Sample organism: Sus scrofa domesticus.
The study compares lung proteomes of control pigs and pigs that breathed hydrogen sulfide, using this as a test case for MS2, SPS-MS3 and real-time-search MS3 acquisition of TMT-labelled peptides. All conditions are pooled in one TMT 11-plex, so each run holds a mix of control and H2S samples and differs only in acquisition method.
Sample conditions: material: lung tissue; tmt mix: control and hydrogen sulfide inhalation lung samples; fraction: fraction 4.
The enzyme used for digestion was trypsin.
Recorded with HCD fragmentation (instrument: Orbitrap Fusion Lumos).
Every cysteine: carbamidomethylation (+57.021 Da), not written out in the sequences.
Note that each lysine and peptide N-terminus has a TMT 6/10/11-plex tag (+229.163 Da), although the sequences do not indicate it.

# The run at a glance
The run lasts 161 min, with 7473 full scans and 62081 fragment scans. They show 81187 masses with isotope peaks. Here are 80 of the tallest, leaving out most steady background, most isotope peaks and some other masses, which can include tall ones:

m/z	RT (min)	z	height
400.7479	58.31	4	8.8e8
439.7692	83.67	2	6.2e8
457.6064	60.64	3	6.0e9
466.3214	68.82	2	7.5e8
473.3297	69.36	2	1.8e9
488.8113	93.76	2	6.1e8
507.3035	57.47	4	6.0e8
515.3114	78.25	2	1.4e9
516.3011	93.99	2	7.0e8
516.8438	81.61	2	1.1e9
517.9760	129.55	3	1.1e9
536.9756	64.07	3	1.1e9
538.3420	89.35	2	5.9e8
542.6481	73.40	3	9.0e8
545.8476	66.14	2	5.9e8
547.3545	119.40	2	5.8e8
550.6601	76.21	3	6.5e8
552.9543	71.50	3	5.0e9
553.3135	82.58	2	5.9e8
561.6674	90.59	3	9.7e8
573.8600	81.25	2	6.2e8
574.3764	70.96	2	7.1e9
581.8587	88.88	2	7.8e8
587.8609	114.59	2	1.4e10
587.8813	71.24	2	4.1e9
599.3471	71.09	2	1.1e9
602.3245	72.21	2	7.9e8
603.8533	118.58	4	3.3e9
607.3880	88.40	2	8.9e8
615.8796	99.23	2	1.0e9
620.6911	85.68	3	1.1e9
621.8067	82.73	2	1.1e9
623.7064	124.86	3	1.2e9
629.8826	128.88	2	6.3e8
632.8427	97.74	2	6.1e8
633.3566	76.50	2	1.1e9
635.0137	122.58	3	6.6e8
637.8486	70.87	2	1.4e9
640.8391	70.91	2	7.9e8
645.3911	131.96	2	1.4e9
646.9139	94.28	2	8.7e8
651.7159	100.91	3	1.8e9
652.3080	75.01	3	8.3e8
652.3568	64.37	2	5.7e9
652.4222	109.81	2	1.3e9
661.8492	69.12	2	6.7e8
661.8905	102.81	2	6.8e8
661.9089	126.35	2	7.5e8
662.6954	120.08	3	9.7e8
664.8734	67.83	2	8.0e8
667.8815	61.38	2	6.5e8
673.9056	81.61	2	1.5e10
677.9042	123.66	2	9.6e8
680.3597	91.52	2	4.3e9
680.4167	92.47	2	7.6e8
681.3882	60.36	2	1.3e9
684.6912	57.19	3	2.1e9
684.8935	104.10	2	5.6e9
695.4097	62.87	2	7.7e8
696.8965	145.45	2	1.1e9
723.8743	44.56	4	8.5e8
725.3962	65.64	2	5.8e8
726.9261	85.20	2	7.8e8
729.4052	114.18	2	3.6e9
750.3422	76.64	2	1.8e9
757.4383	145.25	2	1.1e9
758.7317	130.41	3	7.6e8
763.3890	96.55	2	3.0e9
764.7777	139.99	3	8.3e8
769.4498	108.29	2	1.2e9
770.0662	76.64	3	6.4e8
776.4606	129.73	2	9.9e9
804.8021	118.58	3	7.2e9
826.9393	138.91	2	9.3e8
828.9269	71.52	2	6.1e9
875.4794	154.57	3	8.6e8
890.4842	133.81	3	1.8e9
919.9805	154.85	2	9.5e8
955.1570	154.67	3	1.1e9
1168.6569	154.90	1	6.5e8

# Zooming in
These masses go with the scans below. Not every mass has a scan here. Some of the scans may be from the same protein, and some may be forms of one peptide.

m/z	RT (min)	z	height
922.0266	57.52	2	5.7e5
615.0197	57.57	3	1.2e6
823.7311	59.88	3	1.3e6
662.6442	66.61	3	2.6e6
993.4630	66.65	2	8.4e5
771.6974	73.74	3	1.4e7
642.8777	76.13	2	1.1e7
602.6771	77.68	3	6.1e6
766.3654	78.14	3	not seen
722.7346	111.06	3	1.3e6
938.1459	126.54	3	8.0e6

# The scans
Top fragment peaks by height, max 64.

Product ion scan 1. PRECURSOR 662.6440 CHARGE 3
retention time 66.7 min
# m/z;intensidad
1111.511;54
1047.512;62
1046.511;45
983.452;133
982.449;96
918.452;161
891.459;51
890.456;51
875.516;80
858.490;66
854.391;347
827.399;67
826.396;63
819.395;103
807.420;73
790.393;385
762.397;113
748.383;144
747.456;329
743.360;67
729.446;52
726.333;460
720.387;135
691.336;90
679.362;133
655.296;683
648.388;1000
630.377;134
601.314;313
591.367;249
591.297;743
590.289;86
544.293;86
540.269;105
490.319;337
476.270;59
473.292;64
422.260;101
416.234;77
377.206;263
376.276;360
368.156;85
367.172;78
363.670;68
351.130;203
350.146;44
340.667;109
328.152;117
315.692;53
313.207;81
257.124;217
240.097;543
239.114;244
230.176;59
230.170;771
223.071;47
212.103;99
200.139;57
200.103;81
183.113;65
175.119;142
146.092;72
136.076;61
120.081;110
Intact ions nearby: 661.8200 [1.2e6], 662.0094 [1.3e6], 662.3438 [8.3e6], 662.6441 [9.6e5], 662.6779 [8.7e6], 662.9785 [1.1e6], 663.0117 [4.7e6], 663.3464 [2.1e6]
Best hit: GEQGFM[Oxidation]GNTGATGSVGDR 90%
Source protein: Collagen type IV alpha 2 chain (COL4A2, A0A8D0V5T4)
Marked peaks: 120.081 -> immonium F | 175.119 -> y1 | 230.170 -> tag ion | 416.234 -> b2 | 544.293 -> b3 | 590.289 -> y6 | 601.314 -> b4 | 691.336 -> y7 | 720.387 -> a5 | 748.383 -> b5 | 819.395 -> y9
Probable second peptide in the scan: M[Oxidation]YDAQQQQVGTNK, charge 3, m/z 662.34; its peaks: 376.276 -> y1 | 490.319 -> y2 | 540.269 -> b2 | 591.367 -> y3 | 648.388 -> y4 | 655.296 -> b3 | 726.333 -> b4 | 747.456 -> y5 | 854.391 -> b5 | 875.516 -> y6 | 982.449 -> b6

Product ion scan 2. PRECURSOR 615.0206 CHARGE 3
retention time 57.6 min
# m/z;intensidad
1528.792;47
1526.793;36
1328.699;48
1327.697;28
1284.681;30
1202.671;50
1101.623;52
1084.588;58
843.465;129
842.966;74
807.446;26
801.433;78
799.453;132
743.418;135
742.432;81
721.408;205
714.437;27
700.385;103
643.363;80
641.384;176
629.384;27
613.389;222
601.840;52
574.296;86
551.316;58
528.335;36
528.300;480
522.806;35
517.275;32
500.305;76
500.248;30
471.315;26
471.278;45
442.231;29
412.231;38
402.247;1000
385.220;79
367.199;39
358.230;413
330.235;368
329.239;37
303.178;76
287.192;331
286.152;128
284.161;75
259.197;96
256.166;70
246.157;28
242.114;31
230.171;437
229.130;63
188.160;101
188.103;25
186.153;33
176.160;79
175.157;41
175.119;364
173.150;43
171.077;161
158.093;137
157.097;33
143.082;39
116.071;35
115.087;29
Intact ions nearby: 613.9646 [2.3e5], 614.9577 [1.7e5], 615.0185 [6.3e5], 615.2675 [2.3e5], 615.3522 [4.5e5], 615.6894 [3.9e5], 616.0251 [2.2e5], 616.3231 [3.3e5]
Best hit: GAP[Oxidation]GITGP[Oxidation]KGDVGAR 90%
Source protein: Collagen type IV alpha 2 chain (COL4A2, A0A8D0V5T4)
Marked peaks: 143.082 -> P[Oxidation]G-CO internal | 157.097 -> VG internal | 158.093 -> y1-NH3 | 171.077 -> P[Oxidation]G internal | 175.119 -> y1 | 229.130 -> y2-NH3 | 230.171 -> tag ion | 242.114 -> AP[Oxidation]G internal | 246.157 -> y2 | 259.197 -> a1 | 284.161 -> P[Oxidation]GI internal | 286.152 -> y3-NH3 | 287.192 -> b1 | 303.178 -> y3 | 330.235 -> a2 | 358.230 -> b2 | 385.220 -> y4-NH3 | 402.247 -> y4 | 442.231 -> P[Oxidation]GITG internal | 471.278 -> b3 | 471.315 -> P[Oxidation]K internal | 500.248 -> y5-NH3 | 500.305 -> a4 | 517.275 -> y5 | 522.806 -> y8²⁺ | 528.300 -> b4 | 528.335 -> GP[Oxidation]K internal | 551.316 -> y9²⁺ | 574.296 -> y6 | 601.840 -> y10²⁺ | 613.389 -> a5 | 629.384 -> TGP[Oxidation]K internal | 641.384 -> b5 | 643.363 -> P[Oxidation]KGD internal | 714.437 -> a6 | 721.408 -> b11²⁺ | 742.432 -> b6 | 743.418 -> y13²⁺ | 799.453 -> b7 | 1084.588 -> y9-NH3 | 1101.623 -> y9 | 1202.671 -> y10

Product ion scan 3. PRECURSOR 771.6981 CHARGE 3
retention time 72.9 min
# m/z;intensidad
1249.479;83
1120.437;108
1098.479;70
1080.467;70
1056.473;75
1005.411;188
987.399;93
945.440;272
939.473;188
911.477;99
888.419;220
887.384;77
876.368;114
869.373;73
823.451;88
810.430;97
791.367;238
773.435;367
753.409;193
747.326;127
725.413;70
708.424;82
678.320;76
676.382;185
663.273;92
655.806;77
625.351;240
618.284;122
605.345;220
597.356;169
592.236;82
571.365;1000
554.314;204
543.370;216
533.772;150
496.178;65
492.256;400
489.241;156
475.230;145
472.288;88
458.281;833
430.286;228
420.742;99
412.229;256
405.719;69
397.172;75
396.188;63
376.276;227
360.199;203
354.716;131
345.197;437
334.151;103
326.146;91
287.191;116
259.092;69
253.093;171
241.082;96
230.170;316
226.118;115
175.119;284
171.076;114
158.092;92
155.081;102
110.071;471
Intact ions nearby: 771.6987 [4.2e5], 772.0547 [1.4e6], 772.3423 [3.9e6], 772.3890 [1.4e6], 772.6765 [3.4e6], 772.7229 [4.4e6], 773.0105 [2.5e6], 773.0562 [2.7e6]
Best hit: GPP[Oxidation]GAQGEM[Oxidation]GPQGPP[Oxidation]GEP[Oxidation]GFR 55%; or GPP[Oxidation]GAQGEMGP[Oxidation]QGPP[Oxidation]GEP[Oxidation]GFR 10%
Source protein: Collagen type IV alpha 2 chain (COL4A2, A0A8D0V5T4), if the peptide is right
Marked peaks for the first candidate: 158.092 -> y1-NH3 | 175.119 -> y1 | 230.170 -> tag ion | 287.191 -> b1 | 396.188 -> y7²⁺ | 397.172 -> PP[Oxidation]GE internal | 475.230 -> y4-NH3 | 492.256 -> y4 | 554.314 -> b4 | 597.356 -> a5 | 625.351 -> b5 | 678.320 -> y6 | 725.413 -> a6 | 753.409 -> b6 | 791.367 -> y7 | 810.430 -> b7 | 888.419 -> y8 | 911.477 -> a8 | 939.473 -> b8 | 945.440 -> y9 | 1056.473 -> y10-NH3

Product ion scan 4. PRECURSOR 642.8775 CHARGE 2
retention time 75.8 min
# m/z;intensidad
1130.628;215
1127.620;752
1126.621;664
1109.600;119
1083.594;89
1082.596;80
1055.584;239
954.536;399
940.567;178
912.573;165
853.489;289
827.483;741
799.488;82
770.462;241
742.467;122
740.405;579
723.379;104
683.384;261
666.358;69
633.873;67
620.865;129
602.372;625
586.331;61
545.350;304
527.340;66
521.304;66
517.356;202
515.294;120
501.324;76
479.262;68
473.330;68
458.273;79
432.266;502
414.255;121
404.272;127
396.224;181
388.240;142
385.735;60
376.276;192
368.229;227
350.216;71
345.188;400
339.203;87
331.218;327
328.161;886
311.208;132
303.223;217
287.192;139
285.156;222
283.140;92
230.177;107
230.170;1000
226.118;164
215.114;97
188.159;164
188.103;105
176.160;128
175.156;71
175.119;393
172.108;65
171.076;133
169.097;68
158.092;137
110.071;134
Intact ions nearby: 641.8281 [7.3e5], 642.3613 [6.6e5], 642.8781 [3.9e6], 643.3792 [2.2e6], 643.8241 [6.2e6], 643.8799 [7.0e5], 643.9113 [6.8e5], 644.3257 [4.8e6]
Best hit: TTIGPAGLP[Oxidation]GR 75%
Source protein: a variant or close relative of Collagen type IV alpha 2 chain (COL4A2, A0A8D0V5T4), if the peptide is right
Marked peaks: 158.092 -> y1-NH3 | 169.097 -> PA internal | 171.076 -> P[Oxidation]G internal | 175.119 -> y1 | 215.114 -> y2-NH3 | 226.118 -> GPA internal | 230.170 -> tag ion | 283.140 -> GPAG internal | 285.156 -> y6-NH3²⁺ | 303.223 -> a1 | 328.161 -> y3-NH3 | 331.218 -> b1 | 339.203 -> IGPA internal | 345.188 -> y3 | 404.272 -> a2 | 414.255 -> b2-H2O | 432.266 -> b2 | 458.273 -> y4 | 515.294 -> y5 | 517.356 -> a3 | 527.340 -> b3-H2O | 545.350 -> b3 | 586.331 -> y6 | 602.372 -> b4 | 633.873 -> precursor-H2O²⁺ | 666.358 -> y7-NH3 | 683.384 -> y7 | 723.379 -> y8-NH3 | 740.405 -> y8 | 742.467 -> a6 | 770.462 -> b6 | 799.488 -> a7 | 827.483 -> b7 | 853.489 -> y9 | 912.573 -> a8 | 940.567 -> b8 | 954.536 -> y10

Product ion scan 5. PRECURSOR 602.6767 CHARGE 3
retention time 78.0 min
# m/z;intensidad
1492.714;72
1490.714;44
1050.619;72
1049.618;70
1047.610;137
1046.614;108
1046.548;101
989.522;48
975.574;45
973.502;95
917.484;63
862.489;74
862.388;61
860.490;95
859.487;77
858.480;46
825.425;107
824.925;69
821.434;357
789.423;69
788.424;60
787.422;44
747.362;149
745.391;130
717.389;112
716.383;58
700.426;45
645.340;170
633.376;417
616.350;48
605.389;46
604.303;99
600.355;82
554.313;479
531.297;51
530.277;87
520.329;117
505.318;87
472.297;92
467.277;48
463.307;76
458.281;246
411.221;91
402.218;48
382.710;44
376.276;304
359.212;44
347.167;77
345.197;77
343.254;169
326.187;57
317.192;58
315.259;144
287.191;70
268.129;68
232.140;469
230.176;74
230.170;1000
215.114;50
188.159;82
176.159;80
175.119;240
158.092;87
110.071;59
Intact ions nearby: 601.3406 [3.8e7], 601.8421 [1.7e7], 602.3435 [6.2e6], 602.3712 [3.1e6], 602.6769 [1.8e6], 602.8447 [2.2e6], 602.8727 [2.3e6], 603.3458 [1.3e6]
Best hit: GPP[Oxidation]GPP[Oxidation]GPAALP[Oxidation]GSK 70%
Source protein: Collagen type IV alpha 2 chain (COL4A2, A0A8D0V5T4), if the peptide is right
Marked peaks: 230.170 -> tag ion | 268.129 -> PP[Oxidation]G internal | 287.191 -> b1 | 317.192 -> y4²⁺ | 376.276 -> y1 | 463.307 -> y2 | 520.329 -> y3 | 554.313 -> b4 | 616.350 -> y4-NH3 | 633.376 -> y4 | 821.434 -> b7 | 989.522 -> b9

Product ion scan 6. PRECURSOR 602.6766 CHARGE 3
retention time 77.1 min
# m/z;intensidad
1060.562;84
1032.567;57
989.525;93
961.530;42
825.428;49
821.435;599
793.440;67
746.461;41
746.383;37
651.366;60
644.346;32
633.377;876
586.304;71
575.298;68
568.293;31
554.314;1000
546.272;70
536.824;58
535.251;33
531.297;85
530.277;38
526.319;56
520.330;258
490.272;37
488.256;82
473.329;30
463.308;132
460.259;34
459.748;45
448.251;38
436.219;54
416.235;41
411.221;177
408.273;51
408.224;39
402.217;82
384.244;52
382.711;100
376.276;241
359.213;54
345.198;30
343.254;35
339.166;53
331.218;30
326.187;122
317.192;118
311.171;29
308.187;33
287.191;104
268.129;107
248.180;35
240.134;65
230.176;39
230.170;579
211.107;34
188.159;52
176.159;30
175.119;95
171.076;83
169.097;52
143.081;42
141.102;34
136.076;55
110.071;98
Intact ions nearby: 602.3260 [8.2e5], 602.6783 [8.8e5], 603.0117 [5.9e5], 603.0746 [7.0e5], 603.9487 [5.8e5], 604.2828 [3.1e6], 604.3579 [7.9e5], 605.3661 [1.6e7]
Best hit: GPP[Oxidation]GPP[Oxidation]GPAALP[Oxidation]GSK 75%
Source protein: Collagen type IV alpha 2 chain (COL4A2, A0A8D0V5T4), if the peptide is right
Marked peaks: 141.102 -> PA-CO internal | 143.081 -> AA internal | 169.097 -> PA internal | 171.076 -> P[Oxidation]G internal | 211.107 -> PP[Oxidation] internal | 230.170 -> tag ion | 240.134 -> PAA internal | 268.129 -> PP[Oxidation]G internal | 287.191 -> b1 | 308.187 -> y4-H2O²⁺ | 317.192 -> y4²⁺ | 339.166 -> P[Oxidation]GPA internal | 376.276 -> y1 | 384.244 -> b2 | 436.219 -> PP[Oxidation]GPA internal | 463.308 -> y2 | 520.330 -> y3 | 526.319 -> a4 | 535.251 -> PP[Oxidation]GPP[Oxidation]G internal | 554.314 -> b4 | 633.377 -> y4 | 651.366 -> b5 | 746.461 -> y5 | 793.440 -> a7 | 821.435 -> b7 | 961.530 -> a9 | 989.525 -> b9 | 1032.567 -> a10 | 1060.562 -> b10

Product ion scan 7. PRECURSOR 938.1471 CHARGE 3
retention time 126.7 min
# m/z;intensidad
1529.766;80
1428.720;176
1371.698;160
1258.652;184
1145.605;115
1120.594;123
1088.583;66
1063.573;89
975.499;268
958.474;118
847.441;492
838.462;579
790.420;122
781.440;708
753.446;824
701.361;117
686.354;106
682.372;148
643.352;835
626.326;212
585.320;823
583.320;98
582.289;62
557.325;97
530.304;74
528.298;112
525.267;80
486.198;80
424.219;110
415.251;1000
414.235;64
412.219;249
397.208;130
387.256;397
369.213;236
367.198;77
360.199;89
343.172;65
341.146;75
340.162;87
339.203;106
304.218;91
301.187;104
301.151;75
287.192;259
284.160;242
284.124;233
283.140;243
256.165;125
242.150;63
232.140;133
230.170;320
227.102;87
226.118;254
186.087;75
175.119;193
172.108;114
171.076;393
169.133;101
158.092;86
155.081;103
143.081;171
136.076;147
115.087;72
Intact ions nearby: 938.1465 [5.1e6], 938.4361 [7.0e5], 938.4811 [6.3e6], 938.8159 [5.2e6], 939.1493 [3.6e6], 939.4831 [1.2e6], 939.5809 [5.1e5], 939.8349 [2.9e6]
Best hit: GQP[Oxidation]GPVGPQGYTGP[Oxidation]P[Oxidation]GLQGFP[Oxidation]GLQGR 90%
Source protein: Collagen type IV alpha 2 chain (COL4A2, A0A8D0V5T4)
Marked peaks: 136.076 -> immonium Y | 143.081 -> P[Oxidation]G-CO internal | 155.081 -> GP internal | 158.092 -> y1-NH3 | 171.076 -> P[Oxidation]G internal | 175.119 -> y1 | 186.087 -> QG internal | 226.118 -> PQ internal | 227.102 -> P[Oxidation]P[Oxidation] internal | 230.170 -> tag ion | 232.140 -> y2 | 242.150 -> LQ internal | 283.140 -> GPQ internal | 284.124 -> GP[Oxidation]P[Oxidation] internal | 284.160 -> P[Oxidation]GL internal | 287.192 -> b1 | 340.162 -> GPQG internal | 341.146 -> GP[Oxidation]P[Oxidation]G internal | 343.172 -> y3-NH3 | 360.199 -> y3 | 367.198 -> P[Oxidation]GPV internal | 387.256 -> a2 | 397.208 -> P[Oxidation]P[Oxidation]GL internal | 412.219 -> P[Oxidation]GLQ internal | 415.251 -> b2 | 424.219 -> P[Oxidation]GPVG internal | 525.267 -> P[Oxidation]P[Oxidation]GLQ internal | 528.298 -> b3 | 530.304 -> y5 | 557.325 -> a4 | 582.289 -> P[Oxidation]P[Oxidation]GLQG internal | 585.320 -> b4 | 626.326 -> y6-NH3 | 643.352 -> y6 | 682.372 -> b5 | 686.354 -> y13²⁺ | 753.446 -> a6 | 781.440 -> b6 | 790.420 -> y7 | 838.462 -> b7 | 847.441 -> y8 | 958.474 -> y9-NH3 | 975.499 -> y9 | 1063.573 -> b9 | 1088.583 -> y10 | 1120.594 -> b10 | 1145.605 -> y11 | 1258.652 -> y12 | 1371.698 -> y13 | 1428.720 -> y14 | 1529.766 -> y15

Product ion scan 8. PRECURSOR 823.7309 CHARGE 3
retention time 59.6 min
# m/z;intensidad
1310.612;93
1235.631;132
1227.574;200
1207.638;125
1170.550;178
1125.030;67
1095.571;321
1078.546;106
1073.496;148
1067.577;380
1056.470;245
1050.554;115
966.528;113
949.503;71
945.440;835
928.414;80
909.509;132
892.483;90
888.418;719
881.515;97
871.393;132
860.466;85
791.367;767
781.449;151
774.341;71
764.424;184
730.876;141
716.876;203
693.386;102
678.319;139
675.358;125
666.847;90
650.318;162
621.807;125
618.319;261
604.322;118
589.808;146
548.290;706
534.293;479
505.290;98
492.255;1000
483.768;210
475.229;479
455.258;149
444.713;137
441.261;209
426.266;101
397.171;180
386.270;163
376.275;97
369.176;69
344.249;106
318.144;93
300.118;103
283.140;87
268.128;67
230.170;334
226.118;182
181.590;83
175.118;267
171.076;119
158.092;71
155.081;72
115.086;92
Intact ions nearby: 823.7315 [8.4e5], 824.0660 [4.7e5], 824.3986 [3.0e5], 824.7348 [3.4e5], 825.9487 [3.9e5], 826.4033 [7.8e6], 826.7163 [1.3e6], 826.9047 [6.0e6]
Best hit: RGPP[Oxidation]GAQGEM[Oxidation]GPQGPP[Oxidation]GEP[Oxidation]GFR 70%
Source protein: Collagen type IV alpha 2 chain (COL4A2, A0A8D0V5T4), if the peptide is right
Marked peaks: 155.081 -> GP internal | 158.092 -> y1-NH3 | 171.076 -> P[Oxidation]G internal | 175.118 -> y1 | 226.118 -> PQ internal | 230.170 -> tag ion | 268.128 -> GPP[Oxidation] internal | 283.140 -> GPQ internal | 300.118 -> P[Oxidation]GE internal | 318.144 -> P[Oxidation]GF internal | 386.270 -> b1 | 397.171 -> PP[Oxidation]GE internal | 426.266 -> b2-NH3 | 444.713 -> y8²⁺ | 455.258 -> b7²⁺ | 475.229 -> y4-NH3 | 483.768 -> b8²⁺ | 492.255 -> y4 | 548.290 -> b9²⁺ | 621.807 -> b10²⁺ | 650.318 -> b11²⁺ | 678.319 -> y6 | 693.386 -> b5-NH3 | 764.424 -> b6-NH3 | 774.341 -> y7-NH3 | 781.449 -> b6 | 791.367 -> y7 | 871.393 -> y8-NH3 | 881.515 -> a7 | 888.418 -> y8 | 892.483 -> b7-NH3 | 909.509 -> b7 | 928.414 -> y9-NH3 | 945.440 -> y9 | 949.503 -> b8-NH3 | 966.528 -> b8 | 1056.470 -> y10-NH3 | 1067.577 -> a9 | 1073.496 -> y10 | 1078.546 -> b9-NH3 | 1095.571 -> b9 | 1170.550 -> y11 | 1227.574 -> y12 | 1235.631 -> b11-CH4SO | 1310.612 -> y13-CH4SO

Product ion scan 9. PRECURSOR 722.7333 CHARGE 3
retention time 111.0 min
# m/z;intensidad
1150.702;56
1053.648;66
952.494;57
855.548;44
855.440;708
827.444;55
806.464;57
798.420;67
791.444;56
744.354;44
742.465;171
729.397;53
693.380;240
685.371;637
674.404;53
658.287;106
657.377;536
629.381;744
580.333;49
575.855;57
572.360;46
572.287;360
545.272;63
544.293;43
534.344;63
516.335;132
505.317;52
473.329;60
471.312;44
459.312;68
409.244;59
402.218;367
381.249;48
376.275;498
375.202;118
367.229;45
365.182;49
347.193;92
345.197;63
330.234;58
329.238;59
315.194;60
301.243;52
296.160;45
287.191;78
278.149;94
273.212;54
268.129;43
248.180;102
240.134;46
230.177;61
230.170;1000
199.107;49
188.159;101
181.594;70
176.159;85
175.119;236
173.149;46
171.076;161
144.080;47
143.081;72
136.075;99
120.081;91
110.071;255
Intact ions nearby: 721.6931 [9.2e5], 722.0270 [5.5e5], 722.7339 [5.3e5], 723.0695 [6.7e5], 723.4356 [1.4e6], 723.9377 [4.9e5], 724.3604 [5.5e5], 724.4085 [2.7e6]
Best hit: GDP[Oxidation]GLP[Oxidation]GPPPTILP[Oxidation]GM[Oxidation]K 75%
Source protein: Collagen type IV alpha 2 chain (COL4A2, A0A8D0V5T4), if the peptide is right
Marked peaks: 230.170 -> tag ion | 268.129 -> P[Oxidation]GP internal | 278.149 -> PPT-H2O internal | 287.191 -> b1 | 296.160 -> PPT internal | 315.194 -> y4-CH4SO²⁺ | 347.193 -> y4²⁺ | 365.182 -> P[Oxidation]GPP internal | 376.275 -> y1 | 402.218 -> b2 | 409.244 -> PPTI internal | 459.312 -> y2-CH4SO | 516.335 -> y3-CH4SO | 544.293 -> a4 | 572.287 -> b4 | 580.333 -> y3 | 629.381 -> y4-CH4SO | 657.377 -> a5 | 685.371 -> b5 | 693.380 -> y4 | 742.465 -> y5-CH4SO | 798.420 -> b6 | 806.464 -> y5 | 827.444 -> a7 | 855.440 -> b7 | 855.548 -> y6-CH4SO | 952.494 -> b8 | 1053.648 -> y8-CH4SO | 1150.702 -> y9-CH4SO

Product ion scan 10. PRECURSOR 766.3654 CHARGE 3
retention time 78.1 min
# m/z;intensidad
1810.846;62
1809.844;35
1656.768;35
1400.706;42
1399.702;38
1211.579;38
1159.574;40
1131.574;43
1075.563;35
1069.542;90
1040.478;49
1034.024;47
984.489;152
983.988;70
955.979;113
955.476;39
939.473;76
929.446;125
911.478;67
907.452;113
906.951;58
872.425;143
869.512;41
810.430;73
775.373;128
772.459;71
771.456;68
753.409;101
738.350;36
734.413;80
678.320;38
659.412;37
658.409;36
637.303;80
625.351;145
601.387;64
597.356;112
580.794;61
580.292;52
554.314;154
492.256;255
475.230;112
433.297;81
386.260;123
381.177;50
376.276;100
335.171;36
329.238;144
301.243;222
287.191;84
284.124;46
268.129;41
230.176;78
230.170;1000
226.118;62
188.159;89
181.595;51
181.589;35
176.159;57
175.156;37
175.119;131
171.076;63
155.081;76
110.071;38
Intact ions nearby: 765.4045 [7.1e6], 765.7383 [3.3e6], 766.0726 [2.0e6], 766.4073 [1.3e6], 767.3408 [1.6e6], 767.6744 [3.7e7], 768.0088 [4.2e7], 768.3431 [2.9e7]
Best hit: GPP[Oxidation]GAQGEM[Oxidation]GPQGPPGEP[Oxidation]GFR 70%
Source protein: Collagen type IV alpha 2 chain (COL4A2, A0A8D0V5T4), if the peptide is right
Marked peaks: 175.119 -> y1 | 181.595 -> y3-NH3²⁺ | 230.170 -> tag ion | 268.129 -> PP[Oxidation]G internal | 284.124 -> PGE internal | 287.191 -> b1 | 381.177 -> PPGE internal | 475.230 -> y4-NH3 | 492.256 -> y4 | 554.314 -> b4 | 597.356 -> a5 | 625.351 -> b5 | 678.320 -> y6 | 753.409 -> b6 | 775.373 -> y7 | 810.430 -> b7 | 872.425 -> y8 | 911.478 -> a8 | 929.446 -> y9 | 939.473 -> b8 | 1040.478 -> y10-NH3 | 1211.579 -> y12

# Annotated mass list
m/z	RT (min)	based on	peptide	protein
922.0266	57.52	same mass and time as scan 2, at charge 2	GAP[Oxidation]GITGP[Oxidation]KGDVGAR	COL4A2
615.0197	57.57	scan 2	GAP[Oxidation]GITGP[Oxidation]KGDVGAR	COL4A2
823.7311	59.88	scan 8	RGPP[Oxidation]GAQGEM[Oxidation]GPQGPP[Oxidation]GEP[Oxidation]GFR (uncertain)	COL4A2, if the peptide is right
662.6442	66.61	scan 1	GEQGFM[Oxidation]GNTGATGSVGDR	COL4A2
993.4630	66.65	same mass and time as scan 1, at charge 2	GEQGFM[Oxidation]GNTGATGSVGDR	COL4A2
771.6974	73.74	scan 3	GPP[Oxidation]GAQGEM[Oxidation]GPQGPP[Oxidation]GEP[Oxidation]GFR (uncertain)	COL4A2, if the peptide is right
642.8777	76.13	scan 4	TTIGPAGLP[Oxidation]GR (uncertain)	a variant or close relative of COL4A2, if the peptide is right
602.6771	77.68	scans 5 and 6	GPP[Oxidation]GPP[Oxidation]GPAALP[Oxidation]GSK (uncertain)	COL4A2, if the peptide is right
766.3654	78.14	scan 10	GPP[Oxidation]GAQGEM[Oxidation]GPQGPPGEP[Oxidation]GFR (uncertain)	COL4A2, if the peptide is right
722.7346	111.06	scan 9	GDP[Oxidation]GLP[Oxidation]GPPPTILP[Oxidation]GM[Oxidation]K (uncertain)	COL4A2, if the peptide is right
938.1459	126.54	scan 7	GQP[Oxidation]GPVGPQGYTGP[Oxidation]P[Oxidation]GLQGFP[Oxidation]GLQGR	COL4A2

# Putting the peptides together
- Scans 1, 2 and 7: 3 peptides of Collagen type IV alpha 2 chain (COL4A2, A0A8D0V5T4). These scans cover residues 214-239, 247-261 and 1503-1520 of its 1865 residues. Scans 3, 4, 5, 6, 8, 9 and 10 may belong here too.